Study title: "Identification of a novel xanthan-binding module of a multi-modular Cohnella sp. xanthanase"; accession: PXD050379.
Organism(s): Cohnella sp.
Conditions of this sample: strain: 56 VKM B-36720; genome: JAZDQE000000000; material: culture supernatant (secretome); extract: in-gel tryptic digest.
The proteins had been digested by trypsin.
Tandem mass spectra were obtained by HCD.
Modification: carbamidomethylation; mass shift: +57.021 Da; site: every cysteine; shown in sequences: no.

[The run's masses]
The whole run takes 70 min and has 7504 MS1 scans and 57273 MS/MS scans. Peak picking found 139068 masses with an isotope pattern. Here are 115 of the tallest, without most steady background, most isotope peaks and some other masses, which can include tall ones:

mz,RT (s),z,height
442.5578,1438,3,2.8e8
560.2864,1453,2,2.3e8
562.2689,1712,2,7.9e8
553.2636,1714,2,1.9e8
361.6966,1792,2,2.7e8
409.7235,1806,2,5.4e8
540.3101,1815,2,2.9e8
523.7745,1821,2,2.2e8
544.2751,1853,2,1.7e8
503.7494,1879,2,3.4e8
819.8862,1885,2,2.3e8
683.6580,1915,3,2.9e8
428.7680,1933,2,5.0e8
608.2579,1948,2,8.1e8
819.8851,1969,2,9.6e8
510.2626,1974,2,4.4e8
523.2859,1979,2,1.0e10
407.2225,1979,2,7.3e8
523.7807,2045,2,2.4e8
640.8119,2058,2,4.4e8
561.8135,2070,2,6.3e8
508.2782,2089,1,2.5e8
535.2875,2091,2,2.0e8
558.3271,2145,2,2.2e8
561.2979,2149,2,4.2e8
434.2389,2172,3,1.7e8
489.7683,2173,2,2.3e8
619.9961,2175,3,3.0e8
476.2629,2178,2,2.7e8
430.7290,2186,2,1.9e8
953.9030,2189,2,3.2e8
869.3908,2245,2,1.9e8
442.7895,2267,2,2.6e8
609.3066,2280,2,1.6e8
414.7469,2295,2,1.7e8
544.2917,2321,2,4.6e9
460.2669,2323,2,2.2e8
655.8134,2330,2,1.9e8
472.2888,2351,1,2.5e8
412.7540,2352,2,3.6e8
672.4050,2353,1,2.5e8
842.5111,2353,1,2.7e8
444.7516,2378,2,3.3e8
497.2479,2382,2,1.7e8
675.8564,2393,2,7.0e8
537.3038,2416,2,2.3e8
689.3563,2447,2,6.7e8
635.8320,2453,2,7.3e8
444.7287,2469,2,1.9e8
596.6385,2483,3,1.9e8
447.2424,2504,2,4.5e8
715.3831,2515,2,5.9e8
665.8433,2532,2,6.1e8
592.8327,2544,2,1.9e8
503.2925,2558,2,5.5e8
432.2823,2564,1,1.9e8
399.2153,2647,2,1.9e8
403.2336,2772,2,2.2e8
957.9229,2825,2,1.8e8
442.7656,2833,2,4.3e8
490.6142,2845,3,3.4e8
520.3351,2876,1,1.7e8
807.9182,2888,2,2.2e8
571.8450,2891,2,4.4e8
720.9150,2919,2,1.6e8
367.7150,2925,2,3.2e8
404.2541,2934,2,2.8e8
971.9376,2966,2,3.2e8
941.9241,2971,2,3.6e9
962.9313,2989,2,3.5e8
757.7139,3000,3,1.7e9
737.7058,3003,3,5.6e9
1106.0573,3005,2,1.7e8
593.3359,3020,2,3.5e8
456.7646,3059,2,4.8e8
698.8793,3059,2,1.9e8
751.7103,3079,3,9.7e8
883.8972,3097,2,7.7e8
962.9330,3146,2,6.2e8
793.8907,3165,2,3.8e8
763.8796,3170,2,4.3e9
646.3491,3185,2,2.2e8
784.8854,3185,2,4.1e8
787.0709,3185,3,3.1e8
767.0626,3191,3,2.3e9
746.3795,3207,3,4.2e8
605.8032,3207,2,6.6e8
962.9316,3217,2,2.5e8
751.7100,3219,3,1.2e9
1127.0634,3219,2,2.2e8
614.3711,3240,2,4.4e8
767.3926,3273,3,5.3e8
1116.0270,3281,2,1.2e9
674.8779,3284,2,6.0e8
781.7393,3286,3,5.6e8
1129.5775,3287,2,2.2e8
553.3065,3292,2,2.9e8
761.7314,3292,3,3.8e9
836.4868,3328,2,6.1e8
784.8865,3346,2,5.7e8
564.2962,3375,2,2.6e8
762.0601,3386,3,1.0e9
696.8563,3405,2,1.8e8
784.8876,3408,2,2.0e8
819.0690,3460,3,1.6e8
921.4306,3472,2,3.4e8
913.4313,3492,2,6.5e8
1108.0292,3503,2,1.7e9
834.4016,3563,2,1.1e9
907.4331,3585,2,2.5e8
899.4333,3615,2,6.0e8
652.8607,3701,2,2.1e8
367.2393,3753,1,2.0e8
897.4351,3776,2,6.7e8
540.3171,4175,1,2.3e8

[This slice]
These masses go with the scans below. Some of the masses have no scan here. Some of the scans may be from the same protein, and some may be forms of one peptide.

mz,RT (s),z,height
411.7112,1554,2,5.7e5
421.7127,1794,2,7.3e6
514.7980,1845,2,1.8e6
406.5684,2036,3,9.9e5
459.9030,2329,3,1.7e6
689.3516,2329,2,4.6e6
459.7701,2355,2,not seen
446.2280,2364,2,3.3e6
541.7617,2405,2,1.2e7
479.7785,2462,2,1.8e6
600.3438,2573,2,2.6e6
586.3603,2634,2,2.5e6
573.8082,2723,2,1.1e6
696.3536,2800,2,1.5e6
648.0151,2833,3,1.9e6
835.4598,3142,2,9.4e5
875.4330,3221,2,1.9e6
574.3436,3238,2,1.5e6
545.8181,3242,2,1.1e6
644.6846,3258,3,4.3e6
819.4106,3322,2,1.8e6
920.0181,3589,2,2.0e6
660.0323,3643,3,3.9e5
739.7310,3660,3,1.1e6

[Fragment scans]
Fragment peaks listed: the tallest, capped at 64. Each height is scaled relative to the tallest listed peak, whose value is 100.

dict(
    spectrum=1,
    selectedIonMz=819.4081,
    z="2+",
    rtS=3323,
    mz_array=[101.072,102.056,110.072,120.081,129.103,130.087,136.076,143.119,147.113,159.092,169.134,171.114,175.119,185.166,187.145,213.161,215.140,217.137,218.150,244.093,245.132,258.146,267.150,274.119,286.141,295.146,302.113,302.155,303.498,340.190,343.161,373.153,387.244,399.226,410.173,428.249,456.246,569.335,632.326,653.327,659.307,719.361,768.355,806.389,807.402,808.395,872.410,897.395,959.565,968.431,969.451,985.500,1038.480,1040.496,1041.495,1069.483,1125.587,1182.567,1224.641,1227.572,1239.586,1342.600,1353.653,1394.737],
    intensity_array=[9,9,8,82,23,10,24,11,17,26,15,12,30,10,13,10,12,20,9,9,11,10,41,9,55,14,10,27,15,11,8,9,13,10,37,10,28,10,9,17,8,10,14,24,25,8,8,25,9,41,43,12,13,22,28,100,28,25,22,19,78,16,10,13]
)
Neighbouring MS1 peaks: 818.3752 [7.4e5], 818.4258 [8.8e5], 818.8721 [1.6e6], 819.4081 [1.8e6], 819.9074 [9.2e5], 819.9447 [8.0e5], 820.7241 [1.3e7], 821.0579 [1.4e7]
Interpreted peaks: none
Sequences that fit: none found

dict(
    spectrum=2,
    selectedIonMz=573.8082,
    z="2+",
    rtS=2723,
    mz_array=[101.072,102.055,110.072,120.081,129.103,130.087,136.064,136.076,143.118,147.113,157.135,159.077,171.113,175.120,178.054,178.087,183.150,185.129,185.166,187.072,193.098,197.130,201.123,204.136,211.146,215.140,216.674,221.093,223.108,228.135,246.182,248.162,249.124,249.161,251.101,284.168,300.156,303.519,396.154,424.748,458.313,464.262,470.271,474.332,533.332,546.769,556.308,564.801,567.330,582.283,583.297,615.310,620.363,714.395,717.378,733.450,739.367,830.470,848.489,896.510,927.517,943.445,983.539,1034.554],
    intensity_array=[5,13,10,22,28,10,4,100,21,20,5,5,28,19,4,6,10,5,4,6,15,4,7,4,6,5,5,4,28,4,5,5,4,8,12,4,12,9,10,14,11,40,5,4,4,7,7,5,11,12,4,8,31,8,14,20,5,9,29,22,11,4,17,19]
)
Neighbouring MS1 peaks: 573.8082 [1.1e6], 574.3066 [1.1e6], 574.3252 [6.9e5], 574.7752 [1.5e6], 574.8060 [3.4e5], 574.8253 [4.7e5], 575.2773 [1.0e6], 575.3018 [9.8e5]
Interpreted peaks:
147.113	y1 +K
246.182	y2 +V
533.332	y5 +SSI
620.363	y6 +S
733.450	y7 +L
896.510	y8 +Y
983.539	y9 +S
251.101	b2 +YS
129.103	y1-H2O
130.087	y1-NH3
396.154	b3-H2O
223.108	a2
564.801	parent-H2O 2+
136.076	Y immonium
Sequences that fit:
1) YSYLSSSIVK - confident
From: Phosphopantetheine adenylyltransferase (coaD, A0ABT6TJ42, Cohnella hashimotonis)

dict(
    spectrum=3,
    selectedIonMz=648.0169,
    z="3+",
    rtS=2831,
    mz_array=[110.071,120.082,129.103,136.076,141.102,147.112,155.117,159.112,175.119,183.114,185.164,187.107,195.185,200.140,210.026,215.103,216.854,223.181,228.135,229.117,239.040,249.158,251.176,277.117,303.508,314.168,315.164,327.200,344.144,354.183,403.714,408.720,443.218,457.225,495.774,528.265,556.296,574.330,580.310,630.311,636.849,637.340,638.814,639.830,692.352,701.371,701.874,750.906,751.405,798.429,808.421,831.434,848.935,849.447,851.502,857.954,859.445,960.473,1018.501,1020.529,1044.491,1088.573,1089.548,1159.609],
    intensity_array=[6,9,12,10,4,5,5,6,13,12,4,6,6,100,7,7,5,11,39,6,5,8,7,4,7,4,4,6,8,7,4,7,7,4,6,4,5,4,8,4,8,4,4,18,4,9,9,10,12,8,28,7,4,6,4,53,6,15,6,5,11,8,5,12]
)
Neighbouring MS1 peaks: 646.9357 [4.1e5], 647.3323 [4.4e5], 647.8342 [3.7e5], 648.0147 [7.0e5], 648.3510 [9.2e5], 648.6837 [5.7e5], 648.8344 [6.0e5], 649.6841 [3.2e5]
Interpreted peaks:
175.119	y1 +R
574.330	y5
831.434	y7 +QQ[+0.9840]
960.473	y8 +E
1088.573	y9 +K
1159.609	y10 +A
580.310	y10 2+
636.849	y11 2+ +I
701.371	y12 2+ +E
750.906	y13 2+ +V
808.421	y14 2+ +D
857.954	y15 2+ +V
228.135	b2 +NI
327.200	b3 +V
849.447	y15-NH3 2+
200.140	a2
187.107	int. VD-CO
215.103	int. VD
229.117	int. VE
344.144	int. DVE
443.218	int. VDVE
701.874	y12 2+ isotope
751.405	y13 2+ isotope
Sequences that fit:
1) NIVDVEIAKEQQ[+0.9840]TNALR - tentative
2) NIVDVEIAKEQ[+0.9840]QTNALR - tentative
Localization is not certain.
From: Protein-export membrane protein SecF (secF, A0ABT6TGD8, Cohnella hashimotonis)

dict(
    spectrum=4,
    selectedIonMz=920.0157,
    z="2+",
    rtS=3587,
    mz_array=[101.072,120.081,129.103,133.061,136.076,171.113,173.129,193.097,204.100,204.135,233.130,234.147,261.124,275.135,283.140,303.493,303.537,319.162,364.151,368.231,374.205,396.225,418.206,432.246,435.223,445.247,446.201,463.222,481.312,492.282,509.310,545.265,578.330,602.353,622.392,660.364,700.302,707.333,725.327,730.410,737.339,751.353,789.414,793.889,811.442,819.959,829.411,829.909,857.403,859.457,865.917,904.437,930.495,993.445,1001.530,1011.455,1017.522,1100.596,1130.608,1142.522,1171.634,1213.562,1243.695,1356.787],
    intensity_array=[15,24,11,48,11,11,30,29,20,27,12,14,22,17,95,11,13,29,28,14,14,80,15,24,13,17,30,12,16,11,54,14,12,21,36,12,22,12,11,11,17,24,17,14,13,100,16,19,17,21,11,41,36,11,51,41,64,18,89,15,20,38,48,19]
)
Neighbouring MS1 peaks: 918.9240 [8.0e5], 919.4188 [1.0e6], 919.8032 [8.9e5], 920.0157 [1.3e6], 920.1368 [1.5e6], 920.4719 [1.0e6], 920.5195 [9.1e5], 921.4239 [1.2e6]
Interpreted peaks:
234.147	y2 +SK
660.364	y6
789.414	y7 +E
904.437	y8 +D
1017.522	y9 +I
1130.608	y10 +I
1243.695	y11 +I
1356.787	y12 +L
819.959	y15 2+ +PGQ
129.103	y1-H2O
811.442	y15-NH3 2+
578.330	b6-H2O
173.129	a2
283.140	int. PGQ
396.225	int. IPGQ
509.310	int. PGQLI
622.392	int. PGQLII
101.072	Q immonium
Sequences that fit:
1) SIPGQLIIIDEAQNLSK - confident
From: PhoH family protein (KB449_16495, A0ABT6TIB2, Cohnella hashimotonis)

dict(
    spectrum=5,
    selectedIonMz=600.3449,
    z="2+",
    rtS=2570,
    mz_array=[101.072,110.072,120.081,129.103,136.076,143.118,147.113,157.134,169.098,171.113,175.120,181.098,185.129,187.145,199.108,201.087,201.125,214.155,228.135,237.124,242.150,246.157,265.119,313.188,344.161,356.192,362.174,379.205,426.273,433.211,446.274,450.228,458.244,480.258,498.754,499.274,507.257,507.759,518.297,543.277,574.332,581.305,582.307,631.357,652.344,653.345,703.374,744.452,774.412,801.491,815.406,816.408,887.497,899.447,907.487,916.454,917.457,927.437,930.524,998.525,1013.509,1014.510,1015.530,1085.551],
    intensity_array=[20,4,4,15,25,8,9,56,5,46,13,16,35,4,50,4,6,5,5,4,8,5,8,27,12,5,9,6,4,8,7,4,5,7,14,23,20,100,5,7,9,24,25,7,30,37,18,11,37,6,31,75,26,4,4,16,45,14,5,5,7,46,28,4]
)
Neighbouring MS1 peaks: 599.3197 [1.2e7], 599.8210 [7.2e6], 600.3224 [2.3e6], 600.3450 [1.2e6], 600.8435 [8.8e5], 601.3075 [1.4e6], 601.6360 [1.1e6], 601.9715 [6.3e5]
Interpreted peaks:
175.120	y1 +R
246.157	y2 +A
446.274	y4 +SL
574.332	y5 +Q
703.374	y6 +E
774.412	y7 +A
887.497	y8 +L
185.129	b2 +AI
313.188	b3 +Q
426.273	b4 +L
998.525	y9-NH3
499.274	y9-H2O 2+
157.134	a2
101.072	Q immonium
Sequences that fit:
1) AIQLAEQSLAR - confident
From: Small, acid-soluble spore protein, alpha/beta type (KB449_31125, A0ABT6TSF6, Cohnella hashimotonis)

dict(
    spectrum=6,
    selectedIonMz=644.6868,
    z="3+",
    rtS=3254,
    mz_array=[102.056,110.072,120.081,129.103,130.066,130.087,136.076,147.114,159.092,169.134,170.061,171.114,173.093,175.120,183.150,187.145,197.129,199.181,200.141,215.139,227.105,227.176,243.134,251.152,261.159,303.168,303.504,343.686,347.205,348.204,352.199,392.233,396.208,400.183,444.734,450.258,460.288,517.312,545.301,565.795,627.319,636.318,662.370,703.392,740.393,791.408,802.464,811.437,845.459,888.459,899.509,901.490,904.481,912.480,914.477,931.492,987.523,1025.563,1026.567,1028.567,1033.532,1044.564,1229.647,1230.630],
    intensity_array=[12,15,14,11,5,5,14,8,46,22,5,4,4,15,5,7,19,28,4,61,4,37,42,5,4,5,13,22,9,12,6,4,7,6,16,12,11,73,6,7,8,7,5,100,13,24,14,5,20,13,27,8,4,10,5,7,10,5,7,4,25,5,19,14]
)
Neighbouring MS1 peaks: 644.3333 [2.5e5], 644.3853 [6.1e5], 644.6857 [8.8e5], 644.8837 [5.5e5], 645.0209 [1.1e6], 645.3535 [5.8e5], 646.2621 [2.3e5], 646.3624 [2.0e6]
Interpreted peaks:
175.120	y1 +R
347.205	y3 +TA
460.288	y4 +I
517.312	y5 +G
703.392	y6 +W
352.199	y6 2+
802.464	y7 +V
899.509	y8 +P
450.258	y8 2+
1028.567	y9 +E
740.393	y13 2+
845.459	y15 2+ +PL
243.134	b2 +LE
904.481	b8
1033.532	b9 +E
565.795	b10 2+ +P
1229.647	b11 +V
343.686	y6-NH3 2+
215.139	a2
169.134	int. PV-CO
171.114	int. GI
173.093	int. TA
197.129	int. PV
227.105	int. EP
251.152	int. LH
348.204	int. PLH
102.056	E immonium
110.072	H immonium
159.092	W immonium
Sequences that fit:
1) LEPLHLSNEPVWGITAR - confident
From: PhoH family protein (KB449_16495, A0ABT6TIB2, Cohnella hashimotonis)

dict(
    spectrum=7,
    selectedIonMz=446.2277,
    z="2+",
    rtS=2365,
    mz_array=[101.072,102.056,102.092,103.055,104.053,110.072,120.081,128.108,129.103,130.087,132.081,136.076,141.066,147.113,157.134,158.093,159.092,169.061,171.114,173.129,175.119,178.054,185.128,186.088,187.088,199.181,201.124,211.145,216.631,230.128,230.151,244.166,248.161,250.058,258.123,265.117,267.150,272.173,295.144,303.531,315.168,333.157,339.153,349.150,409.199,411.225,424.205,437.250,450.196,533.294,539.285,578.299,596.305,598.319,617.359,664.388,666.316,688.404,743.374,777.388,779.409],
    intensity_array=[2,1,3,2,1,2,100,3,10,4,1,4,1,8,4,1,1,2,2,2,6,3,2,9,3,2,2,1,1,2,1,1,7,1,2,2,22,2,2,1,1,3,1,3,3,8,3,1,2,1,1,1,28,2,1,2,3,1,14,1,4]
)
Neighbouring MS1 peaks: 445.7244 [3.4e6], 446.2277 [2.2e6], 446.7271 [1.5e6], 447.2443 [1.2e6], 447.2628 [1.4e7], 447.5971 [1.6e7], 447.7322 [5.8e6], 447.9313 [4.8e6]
Interpreted peaks:
147.113	y1 +K
248.161	y2 +T
411.225	y3 +Y
539.285	y4 +Q
596.305	y5 +G
743.374	y6 +F
295.144	b2 +FF
129.103	y1-H2O
130.087	y1-NH3
230.151	y2-H2O
578.299	y5-H2O
267.150	a2
158.093	int. GQ-CO
186.088	int. GQ
265.117	int. YT
333.157	int. FGQ
349.150	int. GQY
450.196	int. GQYT
101.072	Q immonium
120.081	F immonium
136.076	Y immonium
Sequences that fit:
1) FFGQYTK via the M+1 peak - confident
From: Carbohydrate ABC transporter permease (KB449_26645, A0ABT6TNX7, Cohnella hashimotonis)

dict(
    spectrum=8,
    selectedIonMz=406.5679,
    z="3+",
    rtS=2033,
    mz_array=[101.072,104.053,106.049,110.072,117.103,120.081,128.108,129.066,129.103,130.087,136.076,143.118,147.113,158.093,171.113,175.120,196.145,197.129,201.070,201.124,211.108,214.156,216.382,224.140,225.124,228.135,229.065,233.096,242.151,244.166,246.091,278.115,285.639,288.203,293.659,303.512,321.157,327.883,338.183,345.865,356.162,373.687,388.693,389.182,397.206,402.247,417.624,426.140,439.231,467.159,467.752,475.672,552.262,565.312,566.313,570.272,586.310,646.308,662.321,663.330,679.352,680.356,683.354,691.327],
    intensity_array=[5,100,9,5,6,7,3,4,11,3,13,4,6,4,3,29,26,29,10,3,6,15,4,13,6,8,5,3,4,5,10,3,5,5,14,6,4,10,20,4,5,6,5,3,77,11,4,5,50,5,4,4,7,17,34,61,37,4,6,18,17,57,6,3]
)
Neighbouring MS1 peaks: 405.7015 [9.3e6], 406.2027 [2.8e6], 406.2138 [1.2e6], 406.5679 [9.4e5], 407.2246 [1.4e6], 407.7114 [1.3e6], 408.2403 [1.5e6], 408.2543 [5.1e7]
Interpreted peaks: none
Sequences that fit: not identified

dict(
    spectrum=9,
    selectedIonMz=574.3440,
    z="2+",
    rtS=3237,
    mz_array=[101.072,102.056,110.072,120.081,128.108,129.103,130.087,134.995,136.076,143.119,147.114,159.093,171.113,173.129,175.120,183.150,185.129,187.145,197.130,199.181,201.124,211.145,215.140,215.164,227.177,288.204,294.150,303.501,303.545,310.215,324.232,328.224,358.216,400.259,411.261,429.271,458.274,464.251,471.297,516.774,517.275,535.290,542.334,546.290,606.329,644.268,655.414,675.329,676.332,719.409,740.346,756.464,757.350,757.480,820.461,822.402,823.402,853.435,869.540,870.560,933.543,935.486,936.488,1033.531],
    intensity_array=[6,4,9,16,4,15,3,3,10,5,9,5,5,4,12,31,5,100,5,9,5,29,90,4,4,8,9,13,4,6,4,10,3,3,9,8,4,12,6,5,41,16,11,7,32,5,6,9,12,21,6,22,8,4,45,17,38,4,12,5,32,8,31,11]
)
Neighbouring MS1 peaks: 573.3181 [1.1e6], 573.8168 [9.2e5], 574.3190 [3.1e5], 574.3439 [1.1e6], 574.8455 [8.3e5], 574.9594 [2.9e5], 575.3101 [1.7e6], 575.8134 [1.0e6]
Interpreted peaks:
147.114	y1 +K
294.150	y2 +M[+15.9949]
464.251	y4 +GL
535.290	y5 +A
606.329	y6 +A
719.409	y7 +L
820.461	y8 +T
933.543	y9 +I
215.140	b2 +TL
328.224	b3 +I
429.271	b4 +T
129.103	y1-H2O
130.087	y1-NH3
400.259	y4-CH4SO
471.297	y5-CH4SO
542.334	y6-CH4SO
655.414	y7-CH4SO
756.464	y8-CH4SO
458.274	y9-H2O 2+
197.130	b2-H2O
310.215	b3-H2O
411.261	b4-H2O
187.145	a2
143.119	int. GL-CO
171.113	int. GL
185.129	int. LA
199.181	int. LI-CO
227.177	int. LI
Sequences that fit:
1) TLITLAAGLM[+15.9949]K - confident
From: PhoH family protein (KB449_16495, A0ABT6TIB2, Cohnella hashimotonis)

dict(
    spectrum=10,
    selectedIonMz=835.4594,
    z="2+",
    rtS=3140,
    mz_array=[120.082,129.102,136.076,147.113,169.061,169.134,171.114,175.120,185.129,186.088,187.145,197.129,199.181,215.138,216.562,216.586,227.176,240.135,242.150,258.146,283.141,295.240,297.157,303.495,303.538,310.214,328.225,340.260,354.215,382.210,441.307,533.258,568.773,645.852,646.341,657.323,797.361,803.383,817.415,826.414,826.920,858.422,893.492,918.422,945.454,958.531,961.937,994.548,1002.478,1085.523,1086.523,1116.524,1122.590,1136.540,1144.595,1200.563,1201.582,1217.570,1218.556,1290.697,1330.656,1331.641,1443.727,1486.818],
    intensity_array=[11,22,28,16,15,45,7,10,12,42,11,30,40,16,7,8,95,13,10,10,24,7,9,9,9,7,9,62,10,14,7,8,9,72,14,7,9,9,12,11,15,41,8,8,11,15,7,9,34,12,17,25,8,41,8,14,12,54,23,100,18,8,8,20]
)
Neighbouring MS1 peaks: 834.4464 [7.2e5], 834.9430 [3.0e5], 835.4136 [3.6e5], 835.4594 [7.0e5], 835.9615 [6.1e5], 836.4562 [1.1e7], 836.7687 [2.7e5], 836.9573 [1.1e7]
Interpreted peaks:
147.113	y1 +K
533.258	y4 +QEE
646.341	y5 +L
858.422	y7 +PD
945.454	y8 +S
1002.478	y9 +G
1116.524	y10 +N
1217.570	y11 +T
1330.656	y12 +L
1443.727	y13 +L
227.176	b2 +LL
340.260	b3 +L
129.102	y1-H2O
258.146	y2-H2O
199.181	a2
310.214	int. LLT-H2O
328.225	int. LLT
441.307	int. LLLT
Sequences that fit:
1) LLLLTNGSPDLQEEK - confident
From: Phosphoserine phosphatase (KB449_11670, A0ABT6TIE5, Cohnella hashimotonis)

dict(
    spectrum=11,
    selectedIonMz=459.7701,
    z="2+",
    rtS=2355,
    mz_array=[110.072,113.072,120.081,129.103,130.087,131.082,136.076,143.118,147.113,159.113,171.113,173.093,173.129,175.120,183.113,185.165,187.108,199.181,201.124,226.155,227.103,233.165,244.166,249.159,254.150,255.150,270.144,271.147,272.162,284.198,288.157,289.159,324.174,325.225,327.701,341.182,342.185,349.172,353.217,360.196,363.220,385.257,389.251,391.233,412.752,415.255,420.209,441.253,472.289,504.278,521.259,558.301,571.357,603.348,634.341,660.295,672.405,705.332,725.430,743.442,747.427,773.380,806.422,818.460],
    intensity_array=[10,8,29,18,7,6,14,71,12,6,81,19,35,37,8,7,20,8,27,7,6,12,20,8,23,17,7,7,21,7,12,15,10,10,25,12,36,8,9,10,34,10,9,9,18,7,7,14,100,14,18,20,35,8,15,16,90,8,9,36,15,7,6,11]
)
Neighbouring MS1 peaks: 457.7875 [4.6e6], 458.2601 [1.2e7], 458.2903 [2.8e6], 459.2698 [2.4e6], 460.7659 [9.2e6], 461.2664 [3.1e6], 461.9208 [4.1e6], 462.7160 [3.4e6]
Interpreted peaks:
147.113	y1 +K
349.172	y3 +SD
420.209	y4 +A
521.259	y5 +T
634.341	y6 +L
747.427	y7 +L
818.460	y8 +A
171.113	b2 +VA
284.198	b3 +L
129.103	y1-H2O
130.087	y1-NH3
143.118	a2
Sequences that fit:
1) VALLTASDK via the M+1 peak - confident
From: MogA/MoaB family molybdenum cofactor biosynthesis protein (KB449_04470, A0ABT6TCY8, Cohnella hashimotonis)

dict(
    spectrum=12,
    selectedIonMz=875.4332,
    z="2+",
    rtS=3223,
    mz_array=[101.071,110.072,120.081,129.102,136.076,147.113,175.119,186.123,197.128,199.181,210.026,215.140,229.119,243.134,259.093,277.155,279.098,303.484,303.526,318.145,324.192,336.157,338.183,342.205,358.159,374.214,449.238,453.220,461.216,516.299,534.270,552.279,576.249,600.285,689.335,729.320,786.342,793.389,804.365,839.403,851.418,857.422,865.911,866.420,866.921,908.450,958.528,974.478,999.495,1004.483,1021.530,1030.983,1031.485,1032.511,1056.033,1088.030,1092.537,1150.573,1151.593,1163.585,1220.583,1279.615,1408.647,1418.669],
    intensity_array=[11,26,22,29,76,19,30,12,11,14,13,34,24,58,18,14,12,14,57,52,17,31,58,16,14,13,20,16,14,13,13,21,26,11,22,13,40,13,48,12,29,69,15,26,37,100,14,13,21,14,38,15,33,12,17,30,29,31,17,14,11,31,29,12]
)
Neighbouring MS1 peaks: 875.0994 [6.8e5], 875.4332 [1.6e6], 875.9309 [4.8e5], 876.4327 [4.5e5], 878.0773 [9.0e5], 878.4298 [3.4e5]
Interpreted peaks:
175.119	y1 +R
338.183	y2 +Y
552.279	y4 +VD
851.418	y7 +GEI
908.450	y8 +G
1021.530	y9 +L
1150.573	y10 +E
1279.615	y11 +E
1408.647	y12 +E
243.134	b2 +EL
342.205	b3 +V
600.285	b5 +EE
729.320	b6 +E
534.270	y4-H2O
324.192	b3-H2O
215.140	a2
866.420	parent-H2O 2+
866.921	parent-NH3 2+
229.119	int. VE
259.093	int. EE
279.098	int. DY
358.159	int. VEE
136.076	Y immonium
Sequences that fit:
1) ELVEEELGGEIVDYR - confident
From: MogA/MoaB family molybdenum cofactor biosynthesis protein (KB449_04470, A0ABT6TCY8, Cohnella hashimotonis)

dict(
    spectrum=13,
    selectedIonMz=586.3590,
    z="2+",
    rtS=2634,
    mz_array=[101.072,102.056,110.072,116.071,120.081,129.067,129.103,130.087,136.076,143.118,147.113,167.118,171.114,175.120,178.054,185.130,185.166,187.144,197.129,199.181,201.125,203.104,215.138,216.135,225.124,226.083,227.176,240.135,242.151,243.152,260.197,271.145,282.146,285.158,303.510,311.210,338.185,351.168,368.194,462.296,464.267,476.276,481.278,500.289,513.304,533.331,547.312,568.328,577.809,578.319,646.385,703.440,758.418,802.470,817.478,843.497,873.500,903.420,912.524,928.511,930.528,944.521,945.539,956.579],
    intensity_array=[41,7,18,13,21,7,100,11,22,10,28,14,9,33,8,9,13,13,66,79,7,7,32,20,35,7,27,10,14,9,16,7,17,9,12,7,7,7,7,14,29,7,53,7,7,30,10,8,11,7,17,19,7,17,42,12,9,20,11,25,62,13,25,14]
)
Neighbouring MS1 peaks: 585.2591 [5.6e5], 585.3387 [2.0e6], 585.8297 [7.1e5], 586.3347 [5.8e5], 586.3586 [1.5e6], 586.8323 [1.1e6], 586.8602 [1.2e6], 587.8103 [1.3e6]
Interpreted peaks:
260.197	y2 +KL
843.497	y8
956.579	y9 +L
216.135	b2 +SK
912.524	b9
513.304	y5-H2O
311.210	b3-H2O
101.072	Q immonium
102.056	E immonium
Sequences that fit:
1) SKLAQLAAEKL - fairly confident
From: PhoH family protein (KB449_16495, A0ABT6TIB2, Cohnella hashimotonis)

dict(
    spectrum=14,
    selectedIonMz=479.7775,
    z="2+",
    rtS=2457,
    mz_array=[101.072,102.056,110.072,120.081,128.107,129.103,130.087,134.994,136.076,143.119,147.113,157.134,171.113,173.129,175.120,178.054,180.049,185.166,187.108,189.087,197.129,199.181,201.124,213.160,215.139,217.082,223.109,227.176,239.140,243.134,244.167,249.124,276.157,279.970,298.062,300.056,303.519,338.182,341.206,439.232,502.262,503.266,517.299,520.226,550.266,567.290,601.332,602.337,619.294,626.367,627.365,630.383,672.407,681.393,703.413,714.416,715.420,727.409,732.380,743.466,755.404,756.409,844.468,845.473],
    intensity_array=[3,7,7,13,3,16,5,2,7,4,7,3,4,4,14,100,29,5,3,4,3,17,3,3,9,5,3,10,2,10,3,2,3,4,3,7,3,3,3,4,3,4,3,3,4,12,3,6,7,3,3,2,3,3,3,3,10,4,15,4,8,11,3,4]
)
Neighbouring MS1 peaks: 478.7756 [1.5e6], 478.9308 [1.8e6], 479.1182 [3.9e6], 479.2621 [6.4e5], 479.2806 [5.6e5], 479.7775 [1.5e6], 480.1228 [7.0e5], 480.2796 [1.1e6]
Interpreted peaks:
147.113	y1 +K
276.157	y2 +E
520.226	y4 +ED
619.294	y5 +V
732.380	y6 +I
227.176	b2 +IL
129.103	y1-H2O
130.087	y1-NH3
199.181	a2
102.056	E immonium
Sequences that fit:
1) ILIVEDEK - confident
From: Response regulator receiver domain-containing protein (DFP98_108135, A0A3D9KAI3, Cohnella phaseoli)

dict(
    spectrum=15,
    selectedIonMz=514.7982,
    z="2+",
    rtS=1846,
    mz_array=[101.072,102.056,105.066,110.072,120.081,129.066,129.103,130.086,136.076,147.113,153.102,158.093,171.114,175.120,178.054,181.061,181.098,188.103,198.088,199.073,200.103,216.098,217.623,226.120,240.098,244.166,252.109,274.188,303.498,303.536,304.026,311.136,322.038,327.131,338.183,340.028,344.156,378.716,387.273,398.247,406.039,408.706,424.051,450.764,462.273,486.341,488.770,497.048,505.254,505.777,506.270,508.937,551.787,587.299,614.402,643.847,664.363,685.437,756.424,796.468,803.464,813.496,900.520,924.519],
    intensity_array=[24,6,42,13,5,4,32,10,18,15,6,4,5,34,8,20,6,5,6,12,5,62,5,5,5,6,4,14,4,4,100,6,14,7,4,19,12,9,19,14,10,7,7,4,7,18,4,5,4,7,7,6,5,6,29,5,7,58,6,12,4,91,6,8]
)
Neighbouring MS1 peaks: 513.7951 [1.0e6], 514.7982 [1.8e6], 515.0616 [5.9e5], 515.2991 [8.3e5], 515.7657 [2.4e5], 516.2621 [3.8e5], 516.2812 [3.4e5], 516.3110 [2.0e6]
Interpreted peaks:
175.120	y1 +R
274.188	y2 +V
387.273	y3 +I
486.341	y4 +V
614.402	y5 +Q
685.437	y6 +A
813.496	y7 +Q
216.098	b2 +SQ
344.156	b3 +Q
158.093	y1-NH3
796.468	y7-NH3
198.088	b2-H2O
199.073	b2-NH3
327.131	b3-NH3
188.103	a2
200.103	int. QA
101.072	Q immonium
Sequences that fit:
1) SQQAQVIVR - confident
From: Phosphopantetheine adenylyltransferase (coaD, A0ABT6TJ42, Cohnella hashimotonis)

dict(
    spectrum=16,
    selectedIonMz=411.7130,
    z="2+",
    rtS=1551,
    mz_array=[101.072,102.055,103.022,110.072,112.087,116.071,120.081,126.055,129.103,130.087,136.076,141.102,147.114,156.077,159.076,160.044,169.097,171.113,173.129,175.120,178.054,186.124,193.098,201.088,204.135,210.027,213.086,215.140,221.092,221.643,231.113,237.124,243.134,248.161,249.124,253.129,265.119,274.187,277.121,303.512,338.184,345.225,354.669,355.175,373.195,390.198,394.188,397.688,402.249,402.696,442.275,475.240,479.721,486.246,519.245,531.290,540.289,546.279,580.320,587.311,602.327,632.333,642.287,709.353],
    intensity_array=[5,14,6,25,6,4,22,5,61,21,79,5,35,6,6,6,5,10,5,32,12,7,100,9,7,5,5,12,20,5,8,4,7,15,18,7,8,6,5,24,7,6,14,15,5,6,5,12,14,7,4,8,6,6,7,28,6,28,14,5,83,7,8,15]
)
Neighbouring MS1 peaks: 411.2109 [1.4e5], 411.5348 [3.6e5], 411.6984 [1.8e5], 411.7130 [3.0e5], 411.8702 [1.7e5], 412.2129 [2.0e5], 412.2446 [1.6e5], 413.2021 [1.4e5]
Interpreted peaks:
175.120	y1 +R
274.187	y2 +V
402.249	y3 +Q
531.290	y4 +E
602.327	y5 +A
221.092	b2 +GY
193.098	a2
101.072	Q immonium
102.055	E immonium
112.087	R-NH3 immonium
136.076	Y immonium
Sequences that fit:
1) GYAEQVR - leaning
From: YhcN/YlaJ family sporulation lipoprotein (KB449_06290, A0ABT6TCK5, Cohnella hashimotonis), if the peptide is right

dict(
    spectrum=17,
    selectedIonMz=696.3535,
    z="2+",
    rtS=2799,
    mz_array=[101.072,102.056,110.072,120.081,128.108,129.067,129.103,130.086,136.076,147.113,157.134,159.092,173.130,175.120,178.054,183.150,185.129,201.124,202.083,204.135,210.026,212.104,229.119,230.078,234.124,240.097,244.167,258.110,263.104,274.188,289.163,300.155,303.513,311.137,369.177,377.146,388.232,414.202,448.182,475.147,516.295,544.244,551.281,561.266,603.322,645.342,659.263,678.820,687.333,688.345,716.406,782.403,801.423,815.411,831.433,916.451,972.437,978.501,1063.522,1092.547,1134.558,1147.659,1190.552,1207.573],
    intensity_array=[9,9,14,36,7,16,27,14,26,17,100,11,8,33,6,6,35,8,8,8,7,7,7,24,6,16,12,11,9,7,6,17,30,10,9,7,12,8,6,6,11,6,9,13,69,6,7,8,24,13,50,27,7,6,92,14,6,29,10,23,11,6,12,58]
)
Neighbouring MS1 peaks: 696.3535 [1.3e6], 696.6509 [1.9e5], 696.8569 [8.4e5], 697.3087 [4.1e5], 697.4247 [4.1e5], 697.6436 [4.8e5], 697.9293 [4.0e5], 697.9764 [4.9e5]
Interpreted peaks:
175.120	y1 +R
274.188	y2 +V
388.232	y3 +N
516.295	y4 +Q
603.322	y5 +S
716.406	y6 +L
831.433	y7 +D
978.501	y8 +F
1092.547	y9 +N
1207.573	y10 +D
185.129	b2 +AI
300.155	b3 +D
414.202	b4 +N
561.266	b5 +F
1190.552	y10-NH3
544.244	b5-NH3
659.263	b6-NH3
157.134	a2
173.130	int. LS-CO
201.124	int. LS
202.083	int. DN-CO
229.119	int. ID
230.078	int. DN
263.104	int. FD
377.146	int. DNF
101.072	Q immonium
120.081	F immonium
Sequences that fit:
1) AIDNFDLSQNVR - confident
From: RNA polymerase sigma factor (DFP98_1033, A0A3D9KJU5, Cohnella phaseoli)

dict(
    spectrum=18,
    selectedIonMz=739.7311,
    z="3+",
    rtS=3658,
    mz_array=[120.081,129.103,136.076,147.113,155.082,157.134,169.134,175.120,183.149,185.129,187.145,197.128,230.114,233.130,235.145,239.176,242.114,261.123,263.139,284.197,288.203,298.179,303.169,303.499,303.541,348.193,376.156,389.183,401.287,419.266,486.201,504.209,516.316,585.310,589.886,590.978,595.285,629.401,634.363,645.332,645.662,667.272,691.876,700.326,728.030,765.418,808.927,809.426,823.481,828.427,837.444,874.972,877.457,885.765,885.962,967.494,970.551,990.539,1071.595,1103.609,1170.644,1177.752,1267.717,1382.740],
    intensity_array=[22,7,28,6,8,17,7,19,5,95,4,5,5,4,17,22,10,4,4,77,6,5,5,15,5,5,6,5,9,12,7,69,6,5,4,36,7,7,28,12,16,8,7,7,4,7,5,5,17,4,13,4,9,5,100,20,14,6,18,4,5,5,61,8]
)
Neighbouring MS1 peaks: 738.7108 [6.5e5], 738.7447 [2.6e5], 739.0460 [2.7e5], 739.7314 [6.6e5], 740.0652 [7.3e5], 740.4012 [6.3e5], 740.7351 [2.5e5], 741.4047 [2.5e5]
Interpreted peaks:
175.120	y1 +R
288.203	y2 +I
401.287	y3 +I
516.316	y4 +D
629.401	y5 +L
823.481	y7 +GH
970.551	y8 +F
1071.595	y9 +T
1267.717	y11 +PV
634.363	y11 2+
1382.740	y12 +D
691.876	y12 2+
765.418	y13 2+ +F
808.927	y14 2+ +S
837.444	y15 2+ +G
885.962	y16 2+ +P
967.494	y17 2+ +Y
645.332	y17 3+
185.129	b2 +IA
284.197	b3 +V
828.427	y15-H2O 2+
877.457	y16-NH3 2+
157.134	a2
155.082	int. PG
169.134	int. PV-CO
197.128	int. PV
233.130	int. YP-CO
235.145	int. VY-CO
242.114	int. PGS
261.123	int. YP
263.139	int. VY
298.179	int. PVT
348.193	int. VTF
389.183	int. PGSF
504.209	int. PGSFD
120.081	F immonium
136.076	Y immonium
645.662	y17 3+ isotope
809.426	y14 2+ isotope
Sequences that fit:
1) IAVYPGSFDPVTFGHLDIIR - confident
From: Phosphopantetheine adenylyltransferase (coaD, A0ABT6TJ42, Cohnella hashimotonis)

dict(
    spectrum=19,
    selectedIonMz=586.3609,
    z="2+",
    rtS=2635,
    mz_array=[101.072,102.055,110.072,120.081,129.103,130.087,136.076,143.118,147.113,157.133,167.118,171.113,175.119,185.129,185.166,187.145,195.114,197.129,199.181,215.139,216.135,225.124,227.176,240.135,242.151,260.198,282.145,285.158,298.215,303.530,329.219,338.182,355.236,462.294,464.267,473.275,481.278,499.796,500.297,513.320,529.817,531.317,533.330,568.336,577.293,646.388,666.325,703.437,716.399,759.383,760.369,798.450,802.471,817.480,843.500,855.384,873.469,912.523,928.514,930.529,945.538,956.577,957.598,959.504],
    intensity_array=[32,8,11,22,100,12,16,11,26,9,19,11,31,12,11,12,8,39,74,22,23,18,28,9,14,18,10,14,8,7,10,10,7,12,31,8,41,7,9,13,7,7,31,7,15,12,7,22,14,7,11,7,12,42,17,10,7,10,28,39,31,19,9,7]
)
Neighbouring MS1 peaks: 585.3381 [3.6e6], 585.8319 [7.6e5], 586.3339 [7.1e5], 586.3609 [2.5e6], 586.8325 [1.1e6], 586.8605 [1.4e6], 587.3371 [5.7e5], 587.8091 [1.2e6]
Same precursor as scan 13 and at about the same time. Recurring here: scan 13's b2, b9, y2, y8 and y9.
Interpreted peaks:
260.198	y2 +KL
531.317	y5 +AAE
843.500	y8 +AQL
956.577	y9 +L
216.135	b2 +SK
329.219	b3 +L
912.523	b9
101.072	Q immonium
102.055	E immonium
Sequences that fit:
1) SKLAQLAAEKL - leaning
2) TILNVVTPVSK via the M+1 peak - doubtful
The evidence is split between these peptides.
From: PhoH family protein (KB449_16495, A0ABT6TIB2, Cohnella hashimotonis), if the peptide is right

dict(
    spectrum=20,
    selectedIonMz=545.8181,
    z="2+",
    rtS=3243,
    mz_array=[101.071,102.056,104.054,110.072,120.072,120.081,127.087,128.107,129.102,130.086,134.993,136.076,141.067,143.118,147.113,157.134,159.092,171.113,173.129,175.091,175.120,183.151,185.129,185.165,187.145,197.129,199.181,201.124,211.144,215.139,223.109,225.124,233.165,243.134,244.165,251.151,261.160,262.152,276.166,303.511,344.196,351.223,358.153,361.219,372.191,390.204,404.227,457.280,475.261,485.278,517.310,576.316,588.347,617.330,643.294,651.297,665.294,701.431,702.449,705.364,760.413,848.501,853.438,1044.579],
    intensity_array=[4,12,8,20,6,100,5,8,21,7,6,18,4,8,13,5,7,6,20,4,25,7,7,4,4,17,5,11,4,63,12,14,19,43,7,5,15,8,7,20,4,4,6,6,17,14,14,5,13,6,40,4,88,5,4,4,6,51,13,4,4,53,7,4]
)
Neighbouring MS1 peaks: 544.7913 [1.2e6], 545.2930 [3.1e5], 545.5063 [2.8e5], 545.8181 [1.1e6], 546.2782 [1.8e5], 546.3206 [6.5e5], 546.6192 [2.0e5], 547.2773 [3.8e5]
Interpreted peaks:
175.120	y1 +R
276.166	y2 +T
404.227	y3 +Q
517.310	y4 +L
588.347	y5 +A
701.431	y6 +L
351.223	y6 2+
848.501	y7 +F
243.134	b2 +EL
390.204	b3 +F
225.124	b2-H2O
372.191	b3-H2O
485.278	b4-H2O
102.056	a1
215.139	a2
157.134	int. LA-CO
185.129	int. LA
233.165	int. LF-CO
261.160	int. LF
101.071	Q immonium
120.081	F immonium
Sequences that fit:
1) ELFLALQTR - confident
From: RNA polymerase sigma factor (DFP98_1033, A0A3D9KJU5, Cohnella phaseoli)

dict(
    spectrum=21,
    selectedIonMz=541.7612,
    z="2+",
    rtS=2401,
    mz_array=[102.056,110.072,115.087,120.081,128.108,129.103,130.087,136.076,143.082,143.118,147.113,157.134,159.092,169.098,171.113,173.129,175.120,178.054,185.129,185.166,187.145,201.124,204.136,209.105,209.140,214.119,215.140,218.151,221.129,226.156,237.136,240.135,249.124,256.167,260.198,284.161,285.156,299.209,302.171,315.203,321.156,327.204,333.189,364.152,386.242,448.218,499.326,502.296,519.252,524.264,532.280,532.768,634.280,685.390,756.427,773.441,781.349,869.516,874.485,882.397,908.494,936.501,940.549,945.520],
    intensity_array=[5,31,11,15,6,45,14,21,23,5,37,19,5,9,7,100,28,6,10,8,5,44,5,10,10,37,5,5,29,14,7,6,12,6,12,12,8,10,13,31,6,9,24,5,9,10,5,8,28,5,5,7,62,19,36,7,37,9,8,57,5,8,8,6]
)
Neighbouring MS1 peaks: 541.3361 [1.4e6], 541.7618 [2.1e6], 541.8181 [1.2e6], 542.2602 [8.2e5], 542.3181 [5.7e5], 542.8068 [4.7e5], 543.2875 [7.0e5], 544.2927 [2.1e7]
Interpreted peaks:
175.120	y1 +R
333.189	y3 +TG
448.218	y4 +D
519.252	y5 +A
634.280	y6 +D
781.349	y7 +F
882.397	y8 +T
201.124	b2 +SL
302.171	b3 +T
284.161	b3-H2O
173.129	a2
187.145	int. LT-CO
215.140	int. LT
221.129	int. TF-CO
249.124	int. TF
364.152	int. TFD
120.081	F immonium
Sequences that fit:
1) SLTFDADTGR - confident
From: Uncharacterized protein DUF4163 (DFP98_14214, A0A3D9I1D2, Cohnella phaseoli)

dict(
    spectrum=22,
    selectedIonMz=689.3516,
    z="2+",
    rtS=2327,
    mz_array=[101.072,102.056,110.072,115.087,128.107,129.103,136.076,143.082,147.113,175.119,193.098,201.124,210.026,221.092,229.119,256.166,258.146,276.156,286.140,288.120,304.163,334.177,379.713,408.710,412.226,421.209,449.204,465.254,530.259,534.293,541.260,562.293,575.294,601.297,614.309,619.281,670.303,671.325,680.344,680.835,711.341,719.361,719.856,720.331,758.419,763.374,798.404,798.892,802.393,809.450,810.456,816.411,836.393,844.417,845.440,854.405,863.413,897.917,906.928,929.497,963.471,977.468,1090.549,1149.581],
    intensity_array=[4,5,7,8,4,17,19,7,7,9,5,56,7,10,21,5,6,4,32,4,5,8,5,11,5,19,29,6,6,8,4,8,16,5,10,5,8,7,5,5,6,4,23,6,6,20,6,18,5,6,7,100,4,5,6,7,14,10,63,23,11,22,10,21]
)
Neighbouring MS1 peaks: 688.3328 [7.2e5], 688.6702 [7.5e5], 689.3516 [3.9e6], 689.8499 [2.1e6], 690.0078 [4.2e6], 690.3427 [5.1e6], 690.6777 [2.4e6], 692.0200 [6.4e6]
Interpreted peaks:
147.113	y1 +K
276.156	y2 +E
719.361	y6
816.411	y7 +P
408.710	y7 2+
929.497	y8 +L
465.254	y8 2+
1149.581	y10 +GY
575.294	y10 2+
229.119	b2 +DI
286.140	b3 +G
449.204	b4 +Y
562.293	b5 +L
129.103	y1-H2O
798.404	y7-H2O
201.124	a2
258.146	a3
421.209	a4
534.293	a5
680.344	parent-H2O 2+
680.835	parent-NH3 2+
193.098	int. GY-CO
221.092	int. GY
334.177	int. IGY
541.260	int. PGEKE
670.303	int. PGEKEE
102.056	E immonium
136.076	Y immonium
Sequences that fit:
1) DIGYLPGEKEEK - confident
From: PhoH family protein (KB449_16495, A0ABT6TIB2, Cohnella hashimotonis)
Likely co-fragmented peptide: AAISEASPNHLGSLTNSNER (3+), giving b2 143.082, y1 175.119, b3 256.166, y2 304.163, y5 619.281, y6 720.331, y9 977.468, y10 1090.549

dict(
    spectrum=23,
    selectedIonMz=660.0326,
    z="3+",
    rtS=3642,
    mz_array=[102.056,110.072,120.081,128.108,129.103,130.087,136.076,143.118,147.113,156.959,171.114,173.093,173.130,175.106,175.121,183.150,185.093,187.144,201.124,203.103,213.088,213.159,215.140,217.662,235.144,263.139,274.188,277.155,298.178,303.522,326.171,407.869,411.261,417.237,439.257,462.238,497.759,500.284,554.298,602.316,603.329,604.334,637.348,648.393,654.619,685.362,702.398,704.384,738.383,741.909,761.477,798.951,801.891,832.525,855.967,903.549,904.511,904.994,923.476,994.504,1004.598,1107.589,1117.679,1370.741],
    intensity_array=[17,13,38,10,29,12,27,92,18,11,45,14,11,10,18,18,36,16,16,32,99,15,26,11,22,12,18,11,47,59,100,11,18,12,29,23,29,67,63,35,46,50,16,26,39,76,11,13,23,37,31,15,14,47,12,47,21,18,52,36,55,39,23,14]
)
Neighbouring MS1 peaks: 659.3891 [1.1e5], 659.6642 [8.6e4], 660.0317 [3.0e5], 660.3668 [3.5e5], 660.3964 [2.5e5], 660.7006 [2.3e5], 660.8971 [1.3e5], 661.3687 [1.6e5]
Interpreted peaks:
175.121	y1 +R
274.188	y2 +V
500.284	y4 +PE
637.348	y5 +H
738.383	y6 +T
923.476	y8 +GQ
462.238	y8 2+
994.504	y9 +A
497.759	y9 2+
1107.589	y10 +L
554.298	y10 2+
685.362	y12 2+ +YV
741.909	y13 2+ +L
855.967	y15 2+ +DL
603.329	y16 3+ +P
171.114	b2 +AV
143.118	a2
326.171	int. PDL
439.257	int. PDLL
602.316	int. PDLLY
102.056	E immonium
110.072	H immonium
136.076	Y immonium
Sequences that fit:
1) AVPDLLYVLAGQTHPEVR - confident
From: Glycosyltransferase family 4 protein (KB449_21770, A0ABT6TLA3, Cohnella hashimotonis)

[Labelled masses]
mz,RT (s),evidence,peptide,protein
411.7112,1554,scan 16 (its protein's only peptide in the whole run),GYAEQVR (uncertain),"YhcN/YlaJ family sporulation lipoprotein (A0ABT6TCK5), if the peptide is right (rests on one peptide)"
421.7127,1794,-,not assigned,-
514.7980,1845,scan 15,SQQAQVIVR,coaD
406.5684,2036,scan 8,not assigned,-
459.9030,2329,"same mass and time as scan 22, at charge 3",DIGYLPGEKEEK,PhoH family protein (A0ABT6TIB2)
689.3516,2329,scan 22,DIGYLPGEKEEK,PhoH family protein (A0ABT6TIB2)
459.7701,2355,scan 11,VALLTASDK via the M+1 peak,MogA/MoaB family molybdenum cofactor biosynthesis protein (A0ABT6TCY8)
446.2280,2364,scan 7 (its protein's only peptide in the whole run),FFGQYTK via the M+1 peak,Carbohydrate ABC transporter permease (A0ABT6TNX7) (rests on one peptide)
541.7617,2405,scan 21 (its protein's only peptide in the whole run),SLTFDADTGR,Uncharacterized protein DUF4163 (A0A3D9I1D2) (rests on one peptide)
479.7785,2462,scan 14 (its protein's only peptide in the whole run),ILIVEDEK,Response regulator receiver domain-containing protein (A0A3D9KAI3) (rests on one peptide)
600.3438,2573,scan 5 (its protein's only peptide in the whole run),AIQLAEQSLAR,"Small, acid-soluble spore protein, alpha/beta type (A0ABT6TSF6) (rests on one peptide)"
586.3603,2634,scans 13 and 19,SKLAQLAAEKL,PhoH family protein (A0ABT6TIB2)
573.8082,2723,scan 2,YSYLSSSIVK,coaD
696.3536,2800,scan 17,AIDNFDLSQNVR,RNA polymerase sigma factor (A0A3D9KJU5)
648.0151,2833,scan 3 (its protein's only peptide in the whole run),NIVDVEIAKEQQ[+0.9840]TNALR (site uncertain),secF (rests on one peptide)
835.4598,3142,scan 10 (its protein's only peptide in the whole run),LLLLTNGSPDLQEEK,Phosphoserine phosphatase (A0ABT6TIE5) (rests on one peptide)
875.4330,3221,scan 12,ELVEEELGGEIVDYR,MogA/MoaB family molybdenum cofactor biosynthesis protein (A0ABT6TCY8)
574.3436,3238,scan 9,TLITLAAGLM[+15.9949]K,PhoH family protein (A0ABT6TIB2)
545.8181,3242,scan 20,ELFLALQTR,RNA polymerase sigma factor (A0A3D9KJU5)
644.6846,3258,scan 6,LEPLHLSNEPVWGITAR,PhoH family protein (A0ABT6TIB2)
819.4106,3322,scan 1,not assigned,-
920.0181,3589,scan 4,SIPGQLIIIDEAQNLSK,PhoH family protein (A0ABT6TIB2)
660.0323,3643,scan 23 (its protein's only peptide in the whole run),AVPDLLYVLAGQTHPEVR,Glycosyltransferase family 4 protein (A0ABT6TLA3) (rests on one peptide)
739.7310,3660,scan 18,IAVYPGSFDPVTFGHLDIIR,coaD

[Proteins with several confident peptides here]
- Scans 2, 15 and 18: 3 peptides of Phosphopantetheine adenylyltransferase (coaD, A0ABT6TJ42, Cohnella hashimotonis). These scans cover residues 14-33, 90-98 and 134-143 of its 172 residues.
- Scans 4, 6, 9, 13 and 22: 5 peptides of PhoH family protein (KB449_16495, A0ABT6TIB2, Cohnella hashimotonis). These scans cover residues 222-238, 268-278, 300-311, 357-373 and 434-444 of its 444 residues. Scan 19 may belong here too.
- Scans 11 and 12: 2 peptides of MogA/MoaB family molybdenum cofactor biosynthesis protein (KB449_04470, A0ABT6TCY8, Cohnella hashimotonis). These scans cover residues 5-13 and 29-43 of its 164 residues.
- Scans 17 and 20: 2 peptides of RNA polymerase sigma factor (DFP98_1033, A0A3D9KJU5, Cohnella phaseoli). These scans cover residues 26-34 and 79-90 of its 260 residues.